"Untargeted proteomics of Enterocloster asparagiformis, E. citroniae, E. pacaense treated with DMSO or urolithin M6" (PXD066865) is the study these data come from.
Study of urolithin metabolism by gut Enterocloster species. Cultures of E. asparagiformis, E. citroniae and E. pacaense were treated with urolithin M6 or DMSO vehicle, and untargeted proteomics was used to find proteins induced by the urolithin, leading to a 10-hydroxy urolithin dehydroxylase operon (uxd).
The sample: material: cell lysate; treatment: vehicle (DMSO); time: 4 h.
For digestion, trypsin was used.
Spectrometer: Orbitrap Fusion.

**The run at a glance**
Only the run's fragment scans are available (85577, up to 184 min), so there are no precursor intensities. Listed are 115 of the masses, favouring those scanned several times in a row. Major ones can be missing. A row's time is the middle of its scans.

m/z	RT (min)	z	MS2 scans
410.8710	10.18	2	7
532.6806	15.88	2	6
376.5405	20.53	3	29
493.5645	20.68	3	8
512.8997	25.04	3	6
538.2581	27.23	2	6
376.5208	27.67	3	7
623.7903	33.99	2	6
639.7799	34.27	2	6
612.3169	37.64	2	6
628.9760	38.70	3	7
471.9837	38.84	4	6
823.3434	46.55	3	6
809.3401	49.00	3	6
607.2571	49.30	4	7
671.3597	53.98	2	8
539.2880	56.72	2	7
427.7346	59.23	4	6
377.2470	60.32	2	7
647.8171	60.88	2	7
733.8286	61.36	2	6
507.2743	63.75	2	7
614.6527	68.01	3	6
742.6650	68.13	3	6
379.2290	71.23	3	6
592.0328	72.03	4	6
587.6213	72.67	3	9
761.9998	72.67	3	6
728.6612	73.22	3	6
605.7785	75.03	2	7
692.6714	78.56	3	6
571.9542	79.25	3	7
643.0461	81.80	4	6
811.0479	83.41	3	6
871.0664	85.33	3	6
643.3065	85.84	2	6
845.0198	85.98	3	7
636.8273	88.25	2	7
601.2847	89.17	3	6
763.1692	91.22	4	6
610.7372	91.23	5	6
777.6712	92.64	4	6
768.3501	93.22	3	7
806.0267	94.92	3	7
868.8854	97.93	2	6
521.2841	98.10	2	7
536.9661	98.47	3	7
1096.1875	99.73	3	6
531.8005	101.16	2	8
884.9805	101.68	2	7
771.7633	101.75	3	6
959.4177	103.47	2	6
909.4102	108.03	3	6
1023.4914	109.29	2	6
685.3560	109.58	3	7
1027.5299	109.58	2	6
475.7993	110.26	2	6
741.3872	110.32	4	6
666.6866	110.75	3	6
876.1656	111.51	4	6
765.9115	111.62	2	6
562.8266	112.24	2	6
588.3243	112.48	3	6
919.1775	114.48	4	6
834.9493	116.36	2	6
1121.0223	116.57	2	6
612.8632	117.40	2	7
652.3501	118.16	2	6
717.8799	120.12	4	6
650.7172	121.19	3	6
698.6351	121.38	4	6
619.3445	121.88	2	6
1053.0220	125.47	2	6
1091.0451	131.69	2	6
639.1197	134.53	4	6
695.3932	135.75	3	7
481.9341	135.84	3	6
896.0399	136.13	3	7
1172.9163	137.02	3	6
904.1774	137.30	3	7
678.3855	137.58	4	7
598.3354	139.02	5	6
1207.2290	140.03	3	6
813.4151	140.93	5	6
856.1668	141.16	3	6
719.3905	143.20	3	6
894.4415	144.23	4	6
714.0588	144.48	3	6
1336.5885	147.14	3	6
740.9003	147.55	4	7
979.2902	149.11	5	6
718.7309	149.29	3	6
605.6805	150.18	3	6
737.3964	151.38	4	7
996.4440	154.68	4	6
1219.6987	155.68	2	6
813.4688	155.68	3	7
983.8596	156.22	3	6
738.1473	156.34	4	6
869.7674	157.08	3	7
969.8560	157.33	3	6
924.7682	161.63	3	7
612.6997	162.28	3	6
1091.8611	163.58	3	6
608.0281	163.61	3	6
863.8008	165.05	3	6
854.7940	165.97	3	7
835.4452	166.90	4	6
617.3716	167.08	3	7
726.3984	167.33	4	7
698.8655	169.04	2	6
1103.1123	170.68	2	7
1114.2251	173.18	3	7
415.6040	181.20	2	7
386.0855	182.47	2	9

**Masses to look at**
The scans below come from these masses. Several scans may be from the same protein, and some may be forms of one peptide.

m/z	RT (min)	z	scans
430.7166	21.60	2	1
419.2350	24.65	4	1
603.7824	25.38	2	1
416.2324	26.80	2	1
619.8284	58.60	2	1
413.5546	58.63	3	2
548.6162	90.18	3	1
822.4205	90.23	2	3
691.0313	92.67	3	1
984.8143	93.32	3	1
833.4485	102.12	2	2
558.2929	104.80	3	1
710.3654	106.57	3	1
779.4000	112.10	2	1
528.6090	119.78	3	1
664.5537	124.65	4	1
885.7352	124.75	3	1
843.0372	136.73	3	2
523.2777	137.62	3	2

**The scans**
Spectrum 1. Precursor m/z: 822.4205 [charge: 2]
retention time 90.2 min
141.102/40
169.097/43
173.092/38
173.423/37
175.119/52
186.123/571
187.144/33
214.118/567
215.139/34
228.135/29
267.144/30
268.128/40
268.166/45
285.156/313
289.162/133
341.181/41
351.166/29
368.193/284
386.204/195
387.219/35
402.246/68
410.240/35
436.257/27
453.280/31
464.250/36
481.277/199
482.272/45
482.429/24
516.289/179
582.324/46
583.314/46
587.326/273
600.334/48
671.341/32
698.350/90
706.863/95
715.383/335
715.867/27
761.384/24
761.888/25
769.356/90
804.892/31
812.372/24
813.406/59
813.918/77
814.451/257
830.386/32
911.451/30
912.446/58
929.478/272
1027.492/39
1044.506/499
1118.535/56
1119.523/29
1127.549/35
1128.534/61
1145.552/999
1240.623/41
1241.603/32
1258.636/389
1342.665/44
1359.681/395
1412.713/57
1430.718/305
Best candidate: NVATLTDDVQANINR, 0.99
Protein: L-2-amino-thiazoline-4-carboxylic acid hydrolase (ABID13_003709, A0A3E2V8X3, Enterocloster citroniae)
Labelled peaks:
ion	m/z
int(AT)	173.092
y1+	175.119
a2+	186.123
int(TL-CO)	187.144
b2+	214.118
int(TL)	215.139
int(VQ)	228.135
b3-H2O+	267.144
b3-NH3+	268.128
b3+	285.156
y2+	289.162
b4-H2O+	368.193
b4+	386.204
y3+	402.246
b5-H2O+	481.277
y4+	516.289
b6-H2O+	582.324
b6-NH3+	583.314
y5+	587.326
b6+	600.334
y12-H2O++	671.341
y6-NH3+	698.350
y13-H2O++	706.863
y6+	715.383
y13++	715.867
b8-H2O+	812.372
y7+	814.451
b8+	830.386
b9-H2O+	911.451
y8+	929.478
y9+	1044.506
y10-H2O+	1127.549
y10+	1145.552
y11-H2O+	1240.623
y11-NH3+	1241.603
y11+	1258.636
y12-NH3+	1342.665
y12+	1359.681
y13-H2O+	1412.713
y13+	1430.718

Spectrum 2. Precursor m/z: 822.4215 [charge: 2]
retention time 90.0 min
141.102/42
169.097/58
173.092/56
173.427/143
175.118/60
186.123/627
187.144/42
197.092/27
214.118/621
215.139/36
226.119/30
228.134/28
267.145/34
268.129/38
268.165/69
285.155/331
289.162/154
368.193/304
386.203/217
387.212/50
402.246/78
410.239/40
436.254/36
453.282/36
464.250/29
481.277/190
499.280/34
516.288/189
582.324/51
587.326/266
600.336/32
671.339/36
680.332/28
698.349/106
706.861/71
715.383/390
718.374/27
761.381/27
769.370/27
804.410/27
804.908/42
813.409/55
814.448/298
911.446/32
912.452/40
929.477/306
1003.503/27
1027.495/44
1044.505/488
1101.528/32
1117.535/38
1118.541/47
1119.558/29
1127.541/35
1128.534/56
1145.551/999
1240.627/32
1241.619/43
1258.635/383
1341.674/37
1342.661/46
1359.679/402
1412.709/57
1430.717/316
The same precursor as scan 1 and at about the same time. Shared peaks include that scan's y6+, y7+, y8+, y9+, y10+, y11+, y12+ and y13+.
Best candidate: NVATLTDDVQANINR, 0.99
Protein: L-2-amino-thiazoline-4-carboxylic acid hydrolase (ABID13_003709, A0A3E2V8X3, Enterocloster citroniae)
Labelled peaks:
ion	m/z
int(AT)	173.092
y1+	175.118
a2+	186.123
int(TL-CO)	187.144
b2-NH3+	197.092
b2+	214.118
int(TL)	215.139
int(VQ)	228.134
b3-H2O+	267.145
b3-NH3+	268.129
b3+	285.155
y2+	289.162
b4-H2O+	368.193
b4+	386.203
y3+	402.246
b5-H2O+	481.277
b5+	499.280
y4+	516.288
b6-H2O+	582.324
y5+	587.326
b6+	600.336
y12-H2O++	671.339
y13-H2O++	706.861
y6+	715.383
prec-H2O++	813.409
y7+	814.448
b9-H2O+	911.446
y8-NH3+	912.452
y8+	929.477
y9+	1044.505
y10-H2O+	1127.541
y10+	1145.551
y11-H2O+	1240.627
y11-NH3+	1241.619
y11+	1258.635
y12-H2O+	1341.674
y12-NH3+	1342.661
y12+	1359.679
y13-H2O+	1412.709
y13+	1430.717

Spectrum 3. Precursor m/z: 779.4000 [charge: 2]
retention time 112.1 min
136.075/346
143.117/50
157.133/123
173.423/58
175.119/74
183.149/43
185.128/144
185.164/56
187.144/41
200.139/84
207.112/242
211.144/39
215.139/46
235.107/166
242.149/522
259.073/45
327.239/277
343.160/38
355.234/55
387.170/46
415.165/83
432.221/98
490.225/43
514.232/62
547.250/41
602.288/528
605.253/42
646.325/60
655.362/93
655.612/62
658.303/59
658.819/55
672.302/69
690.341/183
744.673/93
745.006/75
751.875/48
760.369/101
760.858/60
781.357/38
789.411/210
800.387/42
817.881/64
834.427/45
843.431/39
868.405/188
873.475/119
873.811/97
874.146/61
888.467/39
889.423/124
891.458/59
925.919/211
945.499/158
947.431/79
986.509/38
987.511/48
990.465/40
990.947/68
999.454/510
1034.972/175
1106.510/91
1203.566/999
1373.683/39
Best candidate: ALGLPC[+58.0055]GVVGEVTER, 0.90
Protein: Selenide, water dikinase (selD, C0D213, [Clostridium] asparagiforme)
Labelled peaks:
ion	m/z
a2+	157.133
y1+	175.119
int(LP-CO)	183.149
b2+	185.128
int(LP)	211.144
b3+	242.149
int(PC[+58.0055])	259.073
a4+	327.239
b4+	355.234
int(PC[+58.0055]GV)	415.165
int(PC[+58.0055]GVV)	514.232
y11++	602.288
y6+	690.341
y7+	789.411
y8+	888.467
y9+	945.499
y10+	1106.510
y11+	1203.566
y13+	1373.683

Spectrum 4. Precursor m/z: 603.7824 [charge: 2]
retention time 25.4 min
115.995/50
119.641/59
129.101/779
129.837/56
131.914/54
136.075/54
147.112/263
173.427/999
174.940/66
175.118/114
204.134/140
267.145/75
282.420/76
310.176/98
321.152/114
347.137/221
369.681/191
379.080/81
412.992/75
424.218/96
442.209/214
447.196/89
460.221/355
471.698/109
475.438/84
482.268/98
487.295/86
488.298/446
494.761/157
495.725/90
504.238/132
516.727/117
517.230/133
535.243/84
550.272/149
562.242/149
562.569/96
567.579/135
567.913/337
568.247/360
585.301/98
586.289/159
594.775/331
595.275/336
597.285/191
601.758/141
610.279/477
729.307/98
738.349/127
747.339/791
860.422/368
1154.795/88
Best candidate: C[+58.0055]GKIHGENYK, 0.90
Protein: L-2-amino-thiazoline-4-carboxylic acid hydrolase (ABID13_003709, A0A3E2V8X3, Enterocloster citroniae)
Labelled peaks:
ion	m/z
y1-H2O+	129.101
Imm-Y	136.075
y1+	147.112
y2+	310.176
b3+	347.137
y3+	424.218
b4-H2O+	442.209
b4+	460.221
y8++	494.761
y4-H2O+	535.243
prec-H2O++	594.775
prec-H2O++ isotope	595.275
b5+	597.285
y5+	610.279
y6+	747.339
y7+	860.422

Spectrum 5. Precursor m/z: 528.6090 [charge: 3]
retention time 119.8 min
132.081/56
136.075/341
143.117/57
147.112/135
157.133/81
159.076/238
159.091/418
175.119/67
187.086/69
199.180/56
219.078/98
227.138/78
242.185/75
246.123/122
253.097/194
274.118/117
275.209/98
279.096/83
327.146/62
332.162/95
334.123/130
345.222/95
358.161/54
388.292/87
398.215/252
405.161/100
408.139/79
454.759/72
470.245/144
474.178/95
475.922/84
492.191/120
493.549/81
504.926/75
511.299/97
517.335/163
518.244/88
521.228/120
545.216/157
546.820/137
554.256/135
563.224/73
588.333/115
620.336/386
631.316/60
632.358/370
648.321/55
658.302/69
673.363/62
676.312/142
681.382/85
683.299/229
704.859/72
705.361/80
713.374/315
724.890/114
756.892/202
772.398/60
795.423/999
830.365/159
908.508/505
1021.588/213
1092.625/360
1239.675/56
Best candidate: ASWM[Oxidation]ALIYDELKK, 0.99
Protein: L-2-amino-thiazoline-4-carboxylic acid hydrolase (ABID13_003709, A0A3E2V8X3, Enterocloster citroniae)
Labelled peaks:
ion	m/z
Imm-Y	136.075
y1+	147.112
b2+	159.076
Imm-W	159.091
int(M[Oxidation]A)	219.078
int(LK)	242.185
int(SW-CO)	246.123
int(SW)	274.118
y2+	275.209
int(YD)	279.096
b3-H2O+	327.146
int(M[Oxidation]AL)	332.162
int(WM[Oxidation])	334.123
int(DEL)	358.161
y3+	388.292
y6++	398.215
int(WM[Oxidation]A)	405.161
int(YDE)	408.139
y7++	454.759
b4-H2O+	474.178
y11+++	475.922
b4+	492.191
y12+++	504.926
y8++	511.299
y4+	517.335
int(WM[Oxidation]AL)	518.244
b5-H2O+	545.216
y9++	546.820
b5+	563.224
y10-CH4SO++	588.333
y10++	620.336
y5+	632.358
a6+	648.321
b6-H2O+	658.302
b6+	676.312
y11-NH3++	704.859
y11-NH3++ isotope	705.361
y11++	713.374
y12-CH4SO++	724.890
y12++	756.892
y6+	795.423
y7+	908.508
y8+	1021.588
y9+	1092.625
y10+	1239.675

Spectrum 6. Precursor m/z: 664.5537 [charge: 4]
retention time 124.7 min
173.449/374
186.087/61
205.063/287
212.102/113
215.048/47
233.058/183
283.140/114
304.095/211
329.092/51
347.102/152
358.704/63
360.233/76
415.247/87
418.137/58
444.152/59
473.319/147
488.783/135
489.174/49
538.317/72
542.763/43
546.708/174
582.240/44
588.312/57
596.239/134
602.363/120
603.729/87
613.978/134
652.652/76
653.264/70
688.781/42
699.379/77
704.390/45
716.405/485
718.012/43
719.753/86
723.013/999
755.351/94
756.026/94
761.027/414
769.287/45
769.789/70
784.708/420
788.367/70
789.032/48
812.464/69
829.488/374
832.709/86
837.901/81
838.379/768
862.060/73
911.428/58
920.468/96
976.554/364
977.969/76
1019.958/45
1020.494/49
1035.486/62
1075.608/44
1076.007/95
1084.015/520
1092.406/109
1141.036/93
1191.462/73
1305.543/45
Best candidate: AAC[+58.0055]ANPDDC[+58.0055]RDFANVFLNELGRK, 0.90
Protein: L-2-amino-thiazoline-4-carboxylic acid hydrolase (ABID13_003709, A0A3E2V8X3, Enterocloster citroniae)
Labelled peaks:
ion	m/z
int(AN)	186.087
int(AC[+58.0055]-CO)	205.063
int(NP)	212.102
int(AC[+58.0055])	233.058
int(ANP)	283.140
b3+	304.095
int(C[+58.0055]AN)	347.102
y6++	358.704
y3+	360.233
y7++	415.247
int(AC[+58.0055]AN)	418.137
int(C[+58.0055]ANP)	444.152
y4+	473.319
y8++	488.783
b5+	489.174
y9++	538.317
y5+	602.363
y15+++	613.978
y6-NH3+	699.379
y12++	704.390
y6+	716.405
y18+++	723.013
y19+++	761.027
y20+++	784.708
y7-NH3+	812.464
y7+	829.488
y21+++	838.379
y22+++	862.060
y15++	920.468
y8+	976.554
y16++	977.969
y17++	1035.486
y18++	1084.015
y19++	1141.036

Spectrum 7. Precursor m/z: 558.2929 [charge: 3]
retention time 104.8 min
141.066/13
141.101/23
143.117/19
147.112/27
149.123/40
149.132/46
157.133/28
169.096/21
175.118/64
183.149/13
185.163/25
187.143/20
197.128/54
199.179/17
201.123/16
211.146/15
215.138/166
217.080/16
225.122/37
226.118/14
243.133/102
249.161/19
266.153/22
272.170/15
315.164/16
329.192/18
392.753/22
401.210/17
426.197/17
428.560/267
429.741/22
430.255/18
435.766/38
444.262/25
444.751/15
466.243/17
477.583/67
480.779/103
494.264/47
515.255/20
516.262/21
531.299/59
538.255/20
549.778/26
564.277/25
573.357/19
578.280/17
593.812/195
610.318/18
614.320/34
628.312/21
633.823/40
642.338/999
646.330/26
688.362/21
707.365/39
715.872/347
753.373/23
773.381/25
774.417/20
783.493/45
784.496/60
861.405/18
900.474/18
Best candidate: ELFPAQELVDEARR, 0.99
Protein: Ornithine carbamoyltransferase (argF, A0ABV1D2Y6, Enterocloster hominis)
Labelled peaks:
ion	m/z
int(PA-CO)	141.101
int(PA)	169.096
y1+	175.118
a2+	215.138
b2-H2O+	225.122
b2+	243.133
y4++	266.153
int(PAQE)	426.197
y11+++	428.560
y7++	429.741
y12+++	477.583
y8++	494.264
y4+	531.299
y9-NH3++	549.778
y10++	593.812
y5-H2O+	628.312
y11-NH3++	633.823
y11++	642.338
y5+	646.330
y12-NH3++	707.365
y12++	715.872

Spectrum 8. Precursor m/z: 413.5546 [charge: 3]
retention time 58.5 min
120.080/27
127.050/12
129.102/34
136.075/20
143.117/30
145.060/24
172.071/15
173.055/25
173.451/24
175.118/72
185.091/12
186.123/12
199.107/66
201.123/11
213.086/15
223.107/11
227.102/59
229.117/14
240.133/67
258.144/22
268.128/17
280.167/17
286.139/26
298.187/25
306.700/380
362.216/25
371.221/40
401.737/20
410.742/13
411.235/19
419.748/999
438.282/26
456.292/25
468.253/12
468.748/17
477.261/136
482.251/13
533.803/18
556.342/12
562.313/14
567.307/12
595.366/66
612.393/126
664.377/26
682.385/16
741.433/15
Best candidate: DGIDPEPAIRR, 0.99
Protein: L-2-amino-thiazoline-4-carboxylic acid hydrolase (ABID13_003709, A0A3E2V8X3, Enterocloster citroniae)
Labelled peaks:
ion	m/z
a2+	145.060
b2+	173.055
y1+	175.118
int(DP-CO)	185.091
int(PE-CO)	199.107
int(ID-CO)	201.123
int(DP)	213.086
int(PE)	227.102
int(ID)	229.117
a3+	258.144
b3-H2O+	268.128
b3+	286.139
y5-NH3++	298.187
y5++	306.700
y6-H2O++	362.216
y6++	371.221
y7-H2O++	410.742
y7-NH3++	411.235
y7++	419.748
int(PAIR)	438.282
y8-H2O++	468.253
y8-NH3++	468.748
y8++	477.261
y9++	533.803
y10++	562.313
y5-NH3+	595.366
y5+	612.393
int(PEPAIR)	664.377
y6+	741.433

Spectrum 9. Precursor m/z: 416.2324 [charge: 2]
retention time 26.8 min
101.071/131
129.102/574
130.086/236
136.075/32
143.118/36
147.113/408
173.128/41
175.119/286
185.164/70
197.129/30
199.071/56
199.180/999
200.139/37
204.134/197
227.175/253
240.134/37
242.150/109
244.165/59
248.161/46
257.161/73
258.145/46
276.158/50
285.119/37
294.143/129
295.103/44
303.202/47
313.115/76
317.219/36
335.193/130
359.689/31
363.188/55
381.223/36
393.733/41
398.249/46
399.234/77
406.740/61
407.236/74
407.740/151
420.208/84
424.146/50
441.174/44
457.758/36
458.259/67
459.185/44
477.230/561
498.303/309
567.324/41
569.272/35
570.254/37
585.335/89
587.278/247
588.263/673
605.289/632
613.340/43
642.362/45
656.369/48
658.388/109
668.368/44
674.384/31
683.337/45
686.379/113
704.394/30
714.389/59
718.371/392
Best candidate: ILQGGSEK, 0.99
Protein: Selenide, water dikinase (selD, C0D213, [Clostridium] asparagiforme)
Labelled peaks:
ion	m/z
Imm-Q	101.071
y1-H2O+	129.102
y1-NH3+	130.086
y1+	147.113
a2+	199.180
b2+	227.175
int(LQ)	242.150
y2-H2O+	258.145
y2+	276.158
y6-H2O++	294.143
y7++	359.689
y3+	363.188
y4+	420.208
y5+	477.230
y6-H2O+	587.278
y6-NH3+	588.263
y6+	605.289
y7+	718.371
Likely co-fragmented peptide: RILDSTK (2+), giving y2+ 248.161, y3+ 335.193, b4+ 498.303, b5+ 585.335, b6+ 686.379

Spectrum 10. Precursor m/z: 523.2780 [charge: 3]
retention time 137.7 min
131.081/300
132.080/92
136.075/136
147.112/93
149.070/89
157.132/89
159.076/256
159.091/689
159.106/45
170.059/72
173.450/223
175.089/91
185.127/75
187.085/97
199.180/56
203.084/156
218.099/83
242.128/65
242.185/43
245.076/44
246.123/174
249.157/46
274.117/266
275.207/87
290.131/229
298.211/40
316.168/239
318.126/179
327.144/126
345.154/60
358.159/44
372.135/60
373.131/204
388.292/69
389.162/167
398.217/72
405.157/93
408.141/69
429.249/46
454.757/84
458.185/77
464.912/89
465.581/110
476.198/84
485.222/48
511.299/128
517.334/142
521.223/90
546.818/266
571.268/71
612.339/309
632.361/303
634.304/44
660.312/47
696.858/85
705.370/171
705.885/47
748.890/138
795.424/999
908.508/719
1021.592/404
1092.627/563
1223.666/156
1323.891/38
Compared with scan 5, this peptide measures about 15.99 Da lighter. The peaks in common include scan 5's y6+, y6++, y7+, y7++, y8+, y8++, y9+ and y9++. Shifted by that mass, divided by the ion's charge: scan 5's b4+ to 476.198, b6+ to 660.312, y10+ to 1223.666, y10++ to 612.339, y11++ to 705.370.
Best candidate: ASWMALIYDELKK, 0.99
Protein: L-2-amino-thiazoline-4-carboxylic acid hydrolase (ABID13_003709, A0A3E2V8X3, Enterocloster citroniae)
Labelled peaks:
ion	m/z
a2+	131.081
Imm-Y	136.075
y1+	147.112
int(AL-CO)	157.132
b2+	159.076
Imm-W	159.091
int(MA-CO)	175.089
int(AL)	185.127
int(MA)	203.084
int(LK)	242.185
int(DE)	245.076
int(SW-CO)	246.123
int(SW)	274.117
y2+	275.207
int(WM-CO)	290.131
int(ALI)	298.211
int(MAL)	316.168
int(WM)	318.126
b3-H2O+	327.144
b3+	345.154
int(DEL)	358.159
y3+	388.292
int(WMA)	389.162
y6++	398.217
int(SWM)	405.157
int(YDE)	408.141
int(MALI)	429.249
y7++	454.757
b4-H2O+	458.185
b4+	476.198
y8++	511.299
y4+	517.334
int(IYDE)	521.223
y9++	546.818
y10++	612.339
y5+	632.361
b6+	660.312
y11-NH3++	696.858
y11++	705.370
y12++	748.890
y6+	795.424
y7+	908.508
y8+	1021.592
y9+	1092.627
y10+	1223.666

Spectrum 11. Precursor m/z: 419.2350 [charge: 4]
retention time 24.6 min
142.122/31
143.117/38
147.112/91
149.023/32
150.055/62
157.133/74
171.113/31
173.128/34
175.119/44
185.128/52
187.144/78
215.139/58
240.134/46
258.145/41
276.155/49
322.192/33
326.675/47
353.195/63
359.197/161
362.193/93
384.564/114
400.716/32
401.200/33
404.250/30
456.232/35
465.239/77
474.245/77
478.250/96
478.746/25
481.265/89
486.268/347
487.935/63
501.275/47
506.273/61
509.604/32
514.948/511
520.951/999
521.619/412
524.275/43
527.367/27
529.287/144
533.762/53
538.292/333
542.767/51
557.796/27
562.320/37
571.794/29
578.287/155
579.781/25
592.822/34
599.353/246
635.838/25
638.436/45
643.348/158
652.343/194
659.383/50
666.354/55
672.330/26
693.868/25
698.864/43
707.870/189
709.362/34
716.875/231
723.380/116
Best candidate: unassigned

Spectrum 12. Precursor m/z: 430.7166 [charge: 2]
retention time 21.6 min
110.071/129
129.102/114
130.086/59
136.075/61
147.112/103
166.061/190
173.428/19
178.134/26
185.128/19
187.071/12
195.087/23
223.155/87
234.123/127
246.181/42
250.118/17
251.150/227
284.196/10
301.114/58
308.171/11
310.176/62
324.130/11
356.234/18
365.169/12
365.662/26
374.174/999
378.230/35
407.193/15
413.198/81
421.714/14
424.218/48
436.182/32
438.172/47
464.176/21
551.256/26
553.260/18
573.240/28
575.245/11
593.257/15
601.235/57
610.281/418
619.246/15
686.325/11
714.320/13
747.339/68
Relative to scan 4, this peptide measures about 346.13 Da lighter. Recurring here: that scan's y1+, y2+, y3+, y5+ and y6+. Shifted by that mass: scan 4's b5+ to 251.150 (b2+ here).
Best candidate: IHGENYK, 0.99
Protein: L-2-amino-thiazoline-4-carboxylic acid hydrolase (ABID13_003709, A0A3E2V8X3, Enterocloster citroniae)
Labelled peaks:
ion	m/z
Imm-H	110.071
y1-H2O+	129.102
y1-NH3+	130.086
Imm-Y	136.075
y1+	147.112
int(GE)	187.071
int(HG)	195.087
a2+	223.155
b2+	251.150
int(GEN)	301.114
b3+	308.171
y2+	310.176
int(HGE)	324.130
y6-H2O++	365.169
y6-NH3++	365.662
y6++	374.174
y3-NH3+	407.193
prec-H2O++	421.714
y3+	424.218
int(HGEN)	438.172
int(GENY)	464.176
b5+	551.256
y4+	553.260
y5-NH3+	593.257
y5+	610.281
a6+	686.325
b6+	714.320
y6+	747.339

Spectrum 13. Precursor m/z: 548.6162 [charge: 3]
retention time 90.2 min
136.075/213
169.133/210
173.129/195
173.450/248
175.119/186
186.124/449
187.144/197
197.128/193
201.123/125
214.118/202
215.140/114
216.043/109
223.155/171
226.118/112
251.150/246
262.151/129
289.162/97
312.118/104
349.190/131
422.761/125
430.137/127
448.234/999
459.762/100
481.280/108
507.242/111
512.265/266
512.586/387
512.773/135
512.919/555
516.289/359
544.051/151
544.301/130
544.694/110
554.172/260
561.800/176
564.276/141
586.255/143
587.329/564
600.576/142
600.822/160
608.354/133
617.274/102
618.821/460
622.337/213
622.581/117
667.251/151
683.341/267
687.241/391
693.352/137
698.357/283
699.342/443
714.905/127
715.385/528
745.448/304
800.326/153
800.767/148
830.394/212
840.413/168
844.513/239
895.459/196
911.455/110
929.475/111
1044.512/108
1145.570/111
The same neutral mass as scan 1, in a different charge state and at about the same time. Recurring here: scan 1's b8+, y1+, y2+, y4+, y5+, y6+, y9+ and y10+.
Best candidate: NVATLTDDVQANINR, 0.99
Protein: L-2-amino-thiazoline-4-carboxylic acid hydrolase (ABID13_003709, A0A3E2V8X3, Enterocloster citroniae)
Labelled peaks:
ion	m/z
y1+	175.119
a2+	186.124
b2+	214.118
y2+	289.162
b5-H2O+	481.280
y4+	516.289
y10-H2O++	564.276
y5+	587.329
y6-NH3+	698.357
y6+	715.385
b8+	830.394
b9-H2O+	911.455
b9+	929.475
y9+	1044.512
y10+	1145.570

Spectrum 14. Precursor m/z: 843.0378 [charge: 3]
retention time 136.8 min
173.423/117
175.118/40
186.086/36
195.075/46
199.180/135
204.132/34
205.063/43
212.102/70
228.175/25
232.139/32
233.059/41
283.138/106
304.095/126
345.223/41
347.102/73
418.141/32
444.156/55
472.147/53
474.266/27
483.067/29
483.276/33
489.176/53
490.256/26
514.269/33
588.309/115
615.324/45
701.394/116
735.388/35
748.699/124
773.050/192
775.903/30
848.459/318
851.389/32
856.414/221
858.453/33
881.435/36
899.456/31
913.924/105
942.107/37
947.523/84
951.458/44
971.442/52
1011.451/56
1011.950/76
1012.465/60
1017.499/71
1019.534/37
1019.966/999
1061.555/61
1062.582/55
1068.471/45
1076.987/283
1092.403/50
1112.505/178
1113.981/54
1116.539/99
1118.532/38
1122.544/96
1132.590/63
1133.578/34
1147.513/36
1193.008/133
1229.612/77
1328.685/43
Against scan 6, the neutral mass is about 128.09 Da lighter. Recurring here: scan 6's b3+ and b5+. Shifted by that mass: scan 6's y3+ to 232.139 (y2+ here), y4+ to 345.223 (y3+ here), y5+ to 474.266 (y4+ here), y6+ to 588.309 (y5+ here), y7+ to 701.394 (y6+ here).
Best candidate: AAC[+58.0055]ANPDDC[+58.0055]RDFANVFLNELGR, 0.90
Protein: L-2-amino-thiazoline-4-carboxylic acid hydrolase (ABID13_003709, A0A3E2V8X3, Enterocloster citroniae)
Labelled peaks:
ion	m/z
y1+	175.118
int(AN)	186.086
int(AC[+58.0055]-CO)	205.063
int(NP)	212.102
y2+	232.139
int(AC[+58.0055])	233.059
int(ANP)	283.138
b3+	304.095
y3+	345.223
int(C[+58.0055]AN)	347.102
int(AC[+58.0055]AN)	418.141
int(C[+58.0055]ANP)	444.156
b5-NH3+	472.147
y4+	474.266
b5+	489.176
y5+	588.309
y6+	701.394
y13++	775.903
y7+	848.459
y14++	856.414
y15++	913.924
y8+	947.523
y16++	971.442
y17-NH3++	1011.451
y17-NH3++ isotope	1011.950
y17++	1019.966
y9+	1061.555
y18-NH3++	1068.471
y18++	1076.987
y19++	1112.505
y20++	1193.008

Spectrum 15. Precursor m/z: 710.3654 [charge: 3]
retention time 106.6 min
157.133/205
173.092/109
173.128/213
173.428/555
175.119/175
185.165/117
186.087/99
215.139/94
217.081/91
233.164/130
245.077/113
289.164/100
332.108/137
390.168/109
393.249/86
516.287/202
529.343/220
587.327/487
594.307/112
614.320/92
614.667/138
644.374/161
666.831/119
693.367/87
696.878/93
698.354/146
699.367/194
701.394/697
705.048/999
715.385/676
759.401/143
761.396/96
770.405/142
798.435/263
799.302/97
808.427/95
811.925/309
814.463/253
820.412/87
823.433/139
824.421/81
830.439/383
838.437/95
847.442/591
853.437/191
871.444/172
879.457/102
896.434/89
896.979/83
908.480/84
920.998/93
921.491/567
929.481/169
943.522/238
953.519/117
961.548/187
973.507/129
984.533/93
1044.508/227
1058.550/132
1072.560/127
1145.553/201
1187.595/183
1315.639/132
Best candidate: GEIK[Carboxymethyl]NVATLTDDVQANINR, 0.40
Protein: L-2-amino-thiazoline-4-carboxylic acid hydrolase (ABID13_003709, A0A3E2V8X3, Enterocloster citroniae), if the peptide is right
Labelled peaks:
ion	m/z
y1+	175.119
y2+	289.164
int(TDD)	332.108
y4+	516.287
y5+	587.327
y6-NH3+	698.354
b6+	699.367
y6+	715.385
b7+	770.405
y7+	814.463
b8-H2O+	853.437
b8+	871.444
y8+	929.481
b9+	984.533
y9+	1044.508
y10+	1145.553
b12+	1315.639

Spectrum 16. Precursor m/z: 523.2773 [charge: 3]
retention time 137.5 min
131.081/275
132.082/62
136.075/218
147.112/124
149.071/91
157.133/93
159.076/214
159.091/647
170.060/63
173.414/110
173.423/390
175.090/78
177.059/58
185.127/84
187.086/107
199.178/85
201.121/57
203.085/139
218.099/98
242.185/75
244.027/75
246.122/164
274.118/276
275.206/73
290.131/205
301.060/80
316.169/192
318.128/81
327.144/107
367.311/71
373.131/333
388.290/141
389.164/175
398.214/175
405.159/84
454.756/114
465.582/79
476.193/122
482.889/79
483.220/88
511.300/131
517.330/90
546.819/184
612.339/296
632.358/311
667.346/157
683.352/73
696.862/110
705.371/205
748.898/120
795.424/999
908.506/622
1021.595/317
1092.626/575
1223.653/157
Same precursor as scan 10 and at about the same time. Shared peaks include scan 10's y8+, y8++, y9+, y9++, y10+, y10++, y11++ and y12++.
Best candidate: ASWMALIYDELKK, 0.99
Protein: L-2-amino-thiazoline-4-carboxylic acid hydrolase (ABID13_003709, A0A3E2V8X3, Enterocloster citroniae)
Labelled peaks:
ion	m/z
a2+	131.081
Imm-Y	136.075
y1+	147.112
int(AL-CO)	157.133
b2+	159.076
Imm-W	159.091
int(MA-CO)	175.090
int(AL)	185.127
int(MA)	203.085
int(LK)	242.185
int(SW-CO)	246.122
int(SW)	274.118
y2+	275.206
int(WM-CO)	290.131
int(MAL)	316.169
int(WM)	318.128
b3-H2O+	327.144
y3+	388.290
int(WMA)	389.164
y6++	398.214
int(SWM)	405.159
y7++	454.756
b4+	476.193
y8++	511.300
y4+	517.330
y9++	546.819
y10++	612.339
y5+	632.358
y11-NH3++	696.862
y11++	705.371
y12++	748.898
y6+	795.424
y7+	908.506
y8+	1021.595
y9+	1092.626
y10+	1223.653

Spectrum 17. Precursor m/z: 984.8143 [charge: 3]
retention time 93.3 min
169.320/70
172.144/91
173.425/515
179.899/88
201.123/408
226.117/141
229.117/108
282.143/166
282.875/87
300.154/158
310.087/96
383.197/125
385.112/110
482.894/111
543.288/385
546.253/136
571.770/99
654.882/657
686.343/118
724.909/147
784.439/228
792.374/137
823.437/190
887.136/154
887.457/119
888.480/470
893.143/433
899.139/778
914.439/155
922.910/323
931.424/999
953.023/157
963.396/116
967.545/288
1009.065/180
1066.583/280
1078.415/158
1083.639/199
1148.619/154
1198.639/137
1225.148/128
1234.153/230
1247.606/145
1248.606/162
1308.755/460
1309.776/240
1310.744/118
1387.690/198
Best candidate: unidentified

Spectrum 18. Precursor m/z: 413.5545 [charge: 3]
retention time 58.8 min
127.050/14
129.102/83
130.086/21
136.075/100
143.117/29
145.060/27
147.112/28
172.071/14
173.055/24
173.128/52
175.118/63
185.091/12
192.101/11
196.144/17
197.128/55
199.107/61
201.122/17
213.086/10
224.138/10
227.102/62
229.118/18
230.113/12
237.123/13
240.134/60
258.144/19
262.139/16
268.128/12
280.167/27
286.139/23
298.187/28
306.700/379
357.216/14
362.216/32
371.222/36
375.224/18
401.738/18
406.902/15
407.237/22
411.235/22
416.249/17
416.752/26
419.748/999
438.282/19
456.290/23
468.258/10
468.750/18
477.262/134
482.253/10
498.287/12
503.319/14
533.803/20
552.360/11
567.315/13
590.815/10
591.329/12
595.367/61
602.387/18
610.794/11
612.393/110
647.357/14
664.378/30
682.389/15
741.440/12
Same precursor as scan 8 and at about the same time. Recurring here: scan 8's y1+, y5+, y5++, y6+, y6++, y7++, y8++ and y9++.
Best candidate: DGIDPEPAIRR, 0.99
Protein: L-2-amino-thiazoline-4-carboxylic acid hydrolase (ABID13_003709, A0A3E2V8X3, Enterocloster citroniae)
Labelled peaks:
ion	m/z
a2+	145.060
b2+	173.055
y1+	175.118
int(DP-CO)	185.091
int(PE-CO)	199.107
int(ID-CO)	201.122
int(DP)	213.086
int(PE)	227.102
int(ID)	229.118
a3+	258.144
b3-H2O+	268.128
b3+	286.139
y5-NH3++	298.187
y5++	306.700
y6-H2O++	362.216
y6++	371.222
y7-NH3++	411.235
y7++	419.748
int(PAIR)	438.282
y8-H2O++	468.258
y8-NH3++	468.750
y8++	477.262
y9++	533.803
y5-NH3+	595.367
y5+	612.393
int(PEPAIR)	664.378
y6+	741.440

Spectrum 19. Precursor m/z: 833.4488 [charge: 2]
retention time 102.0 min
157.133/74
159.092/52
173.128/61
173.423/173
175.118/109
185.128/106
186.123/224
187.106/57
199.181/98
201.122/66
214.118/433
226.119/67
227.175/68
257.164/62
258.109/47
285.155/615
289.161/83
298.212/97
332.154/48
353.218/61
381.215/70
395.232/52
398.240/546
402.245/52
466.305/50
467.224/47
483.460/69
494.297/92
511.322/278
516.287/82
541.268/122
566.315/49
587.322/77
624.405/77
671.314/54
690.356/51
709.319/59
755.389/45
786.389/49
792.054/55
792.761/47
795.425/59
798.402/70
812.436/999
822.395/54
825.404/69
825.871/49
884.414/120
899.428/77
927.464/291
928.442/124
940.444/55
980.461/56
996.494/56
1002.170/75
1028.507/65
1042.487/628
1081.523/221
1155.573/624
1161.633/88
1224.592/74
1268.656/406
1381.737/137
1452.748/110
Best candidate: NVALLIDDPQANINR, 0.99
Protein: a variant or close relative of L-2-amino-thiazoline-4-carboxylic acid hydrolase (ABID13_003709, A0A3E2V8X3, Enterocloster citroniae)
Labelled peaks:
ion	m/z
int(AL-CO)	157.133
y1+	175.118
int(AL)	185.128
a2+	186.123
int(LL-CO)	199.181
b2+	214.118
int(PQ)	226.119
int(LL)	227.175
b3+	285.155
y2+	289.161
int(ALL)	298.212
b4-NH3+	381.215
b4+	398.240
y3+	402.245
b5-NH3+	494.297
b5+	511.322
y4+	516.287
y5+	587.322
b6+	624.405
y7+	812.436
y8+	927.464
y9+	1042.487
y10+	1155.573
y11+	1268.656
y12+	1381.737

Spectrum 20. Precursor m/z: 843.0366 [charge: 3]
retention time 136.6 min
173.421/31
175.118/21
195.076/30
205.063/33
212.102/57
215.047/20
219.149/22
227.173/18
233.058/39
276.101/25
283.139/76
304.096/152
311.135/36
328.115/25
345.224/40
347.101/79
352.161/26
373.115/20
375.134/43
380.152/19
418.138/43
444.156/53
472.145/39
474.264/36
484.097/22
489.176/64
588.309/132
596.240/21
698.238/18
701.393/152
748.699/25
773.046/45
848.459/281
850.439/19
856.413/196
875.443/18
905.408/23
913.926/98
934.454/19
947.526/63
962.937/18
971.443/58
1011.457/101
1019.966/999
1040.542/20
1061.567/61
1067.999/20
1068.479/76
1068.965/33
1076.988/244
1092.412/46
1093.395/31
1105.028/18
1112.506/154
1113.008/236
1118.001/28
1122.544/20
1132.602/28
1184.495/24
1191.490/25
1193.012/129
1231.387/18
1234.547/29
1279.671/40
Same precursor as scan 14 and at about the same time. Recurring here: that scan's y9+, y14++, y15++, y16++, y17++, y18++, y19++ and y20++.
Best candidate: AAC[+58.0055]ANPDDC[+58.0055]RDFANVFLNELGR, 0.90
Protein: L-2-amino-thiazoline-4-carboxylic acid hydrolase (ABID13_003709, A0A3E2V8X3, Enterocloster citroniae)
Labelled peaks:
ion	m/z
y1+	175.118
int(AC[+58.0055]-CO)	205.063
int(NP)	212.102
int(AC[+58.0055])	233.058
a3+	276.101
int(ANP)	283.139
b3+	304.096
int(PDD)	328.115
y3+	345.224
int(C[+58.0055]AN)	347.101
b4+	375.134
int(AC[+58.0055]AN)	418.138
int(C[+58.0055]ANP)	444.156
b5-NH3+	472.145
y4+	474.264
b5+	489.176
y5+	588.309
y6+	701.393
y7+	848.459
y14++	856.413
y15-NH3++	905.408
y15++	913.926
y8+	947.526
y16-NH3++	962.937
y16++	971.443
y17-NH3++	1011.457
y17++	1019.966
y9+	1061.567
y18-NH3++	1068.479
y18++	1076.988
y19++	1112.506
y19++ isotope	1113.008
y10+	1132.602
y20-NH3++	1184.495
y20++	1193.012
b11-NH3+	1231.387
y11+	1279.671

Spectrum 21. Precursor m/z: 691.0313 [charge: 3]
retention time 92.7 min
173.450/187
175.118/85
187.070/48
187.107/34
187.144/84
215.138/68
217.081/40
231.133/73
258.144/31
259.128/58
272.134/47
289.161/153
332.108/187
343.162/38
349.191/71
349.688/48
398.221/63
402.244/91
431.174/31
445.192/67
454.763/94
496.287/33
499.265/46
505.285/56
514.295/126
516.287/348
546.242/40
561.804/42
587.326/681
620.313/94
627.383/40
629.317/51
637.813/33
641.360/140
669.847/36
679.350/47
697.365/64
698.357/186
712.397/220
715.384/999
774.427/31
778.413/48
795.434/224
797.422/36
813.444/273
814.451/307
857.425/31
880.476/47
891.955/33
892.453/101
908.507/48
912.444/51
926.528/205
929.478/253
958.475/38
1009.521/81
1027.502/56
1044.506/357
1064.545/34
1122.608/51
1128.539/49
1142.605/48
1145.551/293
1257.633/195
Against scan 2, this peptide measures about 427.24 Da heavier. Shared peaks include scan 2's y3+, y4+, y5+, y6+, y7+, y8+, y9+ and y10+. Moved by the same mass: that scan's b2+ to 641.360 (b6+ here), b3+ to 712.397 (b7+ here), b4+ to 813.444 (b8+ here), b5+ to 926.528 (b9+ here).
Best candidate: GEIKNVATLTDDVQANINR, 0.99
Protein: L-2-amino-thiazoline-4-carboxylic acid hydrolase (ABID13_003709, A0A3E2V8X3, Enterocloster citroniae)
Labelled peaks:
ion	m/z
y1+	175.118
b2+	187.070
int(TL-CO)	187.144
int(TL)	215.138
int(TD)	217.081
y2-NH3+	272.134
y2+	289.161
int(TDD)	332.108
int(DVQ)	343.162
b8-H2O++	398.221
y3+	402.244
int(TDDV)	431.174
int(LTDD)	445.192
b9-H2O++	454.763
y4-NH3+	499.265
b10-H2O++	505.285
b10++	514.295
y4+	516.287
y5+	587.326
b12-H2O++	620.313
b12++	629.317
b6+	641.360
b13-H2O++	669.847
y6-NH3+	698.357
b7+	712.397
y6+	715.384
b8-H2O+	795.434
y7-NH3+	797.422
b8+	813.444
y7+	814.451
b17++	891.955
b9-H2O+	908.507
y8-NH3+	912.444
b9+	926.528
y8+	929.478
y9+	1044.506
y10-NH3+	1128.539
b11+	1142.605
y10+	1145.551
b12+	1257.633

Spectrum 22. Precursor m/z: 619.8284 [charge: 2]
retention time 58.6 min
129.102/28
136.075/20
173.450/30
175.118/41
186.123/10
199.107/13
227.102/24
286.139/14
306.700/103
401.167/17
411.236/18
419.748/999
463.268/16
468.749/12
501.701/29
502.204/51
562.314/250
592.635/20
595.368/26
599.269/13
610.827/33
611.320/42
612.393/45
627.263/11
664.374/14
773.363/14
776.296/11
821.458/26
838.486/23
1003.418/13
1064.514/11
Same neutral mass as scan 8, at another charge and at about the same time. Shared peaks include that scan's b3+, y1+, y5+, y5++, y7++ and y10++.
Best candidate: DGIDPEPAIRR, 0.98
Protein: L-2-amino-thiazoline-4-carboxylic acid hydrolase (ABID13_003709, A0A3E2V8X3, Enterocloster citroniae)
Labelled peaks:
ion	m/z
y1+	175.118
int(PE-CO)	199.107
int(PE)	227.102
b3+	286.139
y5++	306.700
b4+	401.167
y7-NH3++	411.236
y7++	419.748
y8-NH3++	468.749
y10++	562.314
y5-NH3+	595.368
a6+	599.269
prec-H2O++	610.827
prec-NH3++	611.320
y5+	612.393
b6+	627.263
int(PEPAIR)	664.374
y7-NH3+	821.458
y7+	838.486

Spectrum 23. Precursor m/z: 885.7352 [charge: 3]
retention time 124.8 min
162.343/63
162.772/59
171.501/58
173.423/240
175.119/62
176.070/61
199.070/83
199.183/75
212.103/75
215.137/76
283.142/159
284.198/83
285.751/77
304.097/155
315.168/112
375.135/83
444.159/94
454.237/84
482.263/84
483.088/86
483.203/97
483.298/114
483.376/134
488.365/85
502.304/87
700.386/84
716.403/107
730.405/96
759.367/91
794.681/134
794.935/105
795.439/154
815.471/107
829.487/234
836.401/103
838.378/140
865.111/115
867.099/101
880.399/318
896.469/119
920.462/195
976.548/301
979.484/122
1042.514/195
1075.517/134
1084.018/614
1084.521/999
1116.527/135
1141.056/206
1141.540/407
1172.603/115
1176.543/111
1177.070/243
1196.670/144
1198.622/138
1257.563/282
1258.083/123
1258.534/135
Same neutral mass as scan 6, in a different charge state and at about the same time. The peaks in common include scan 6's b3+, y6+, y7+, y8+, y15++, y18++, y19++ and y21+++.
Best candidate: AAC[+58.0055]ANPDDC[+58.0055]RDFANVFLNELGRK, 0.90
Protein: L-2-amino-thiazoline-4-carboxylic acid hydrolase (ABID13_003709, A0A3E2V8X3, Enterocloster citroniae)
Labelled peaks:
ion	m/z
int(ANP)	283.142
b3+	304.097
b4+	375.135
y6+	716.403
y7+	829.487
y21+++	838.378
y15++	920.462
y8+	976.548
y18-NH3++	1075.517
y18++	1084.018
y18++ isotope	1084.521
y19++	1141.056
y20++	1176.543

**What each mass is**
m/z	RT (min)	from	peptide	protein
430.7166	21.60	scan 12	IHGENYK	L-2-amino-thiazoline-4-carboxylic acid hydrolase (A0A3E2V8X3)
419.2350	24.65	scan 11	unassigned	-
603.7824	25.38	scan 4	C[+58.0055]GKIHGENYK	L-2-amino-thiazoline-4-carboxylic acid hydrolase (A0A3E2V8X3)
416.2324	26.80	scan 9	ILQGGSEK	selD
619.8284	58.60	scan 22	DGIDPEPAIRR	L-2-amino-thiazoline-4-carboxylic acid hydrolase (A0A3E2V8X3)
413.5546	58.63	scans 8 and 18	DGIDPEPAIRR	L-2-amino-thiazoline-4-carboxylic acid hydrolase (A0A3E2V8X3)
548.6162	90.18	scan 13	NVATLTDDVQANINR	L-2-amino-thiazoline-4-carboxylic acid hydrolase (A0A3E2V8X3)
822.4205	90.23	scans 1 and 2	NVATLTDDVQANINR	L-2-amino-thiazoline-4-carboxylic acid hydrolase (A0A3E2V8X3)
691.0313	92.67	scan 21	GEIKNVATLTDDVQANINR	L-2-amino-thiazoline-4-carboxylic acid hydrolase (A0A3E2V8X3)
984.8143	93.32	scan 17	unassigned	-
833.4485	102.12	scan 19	NVALLIDDPQANINR	a variant or close relative of L-2-amino-thiazoline-4-carboxylic acid hydrolase (A0A3E2V8X3)
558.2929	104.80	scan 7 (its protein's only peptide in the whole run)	ELFPAQELVDEARR	argF (rests on one peptide)
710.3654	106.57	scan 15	GEIK[Carboxymethyl]NVATLTDDVQANINR (only a guess)	L-2-amino-thiazoline-4-carboxylic acid hydrolase (A0A3E2V8X3), if the peptide is right
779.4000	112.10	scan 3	ALGLPC[+58.0055]GVVGEVTER	selD
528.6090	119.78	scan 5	ASWM[Oxidation]ALIYDELKK	L-2-amino-thiazoline-4-carboxylic acid hydrolase (A0A3E2V8X3)
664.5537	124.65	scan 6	AAC[+58.0055]ANPDDC[+58.0055]RDFANVFLNELGRK	L-2-amino-thiazoline-4-carboxylic acid hydrolase (A0A3E2V8X3)
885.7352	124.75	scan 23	AAC[+58.0055]ANPDDC[+58.0055]RDFANVFLNELGRK	L-2-amino-thiazoline-4-carboxylic acid hydrolase (A0A3E2V8X3)
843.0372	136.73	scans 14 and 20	AAC[+58.0055]ANPDDC[+58.0055]RDFANVFLNELGR	L-2-amino-thiazoline-4-carboxylic acid hydrolase (A0A3E2V8X3)
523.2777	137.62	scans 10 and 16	ASWMALIYDELKK	L-2-amino-thiazoline-4-carboxylic acid hydrolase (A0A3E2V8X3)

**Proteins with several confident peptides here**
- Scans 1, 2, 4, 5, 6, 8, 10, 12, 13, 14, 16, 18, 19, 20, 21, 22 and 23: 9 peptides of L-2-amino-thiazoline-4-carboxylic acid hydrolase (ABID13_003709, A0A3E2V8X3, Enterocloster citroniae) or of its close relatives. Scan 15 may belong here too.
- Scans 3 and 9: 2 peptides of Selenide, water dikinase (selD, C0D213, [Clostridium] asparagiforme). These scans cover residues 117-124 and 320-334 of its 342 residues.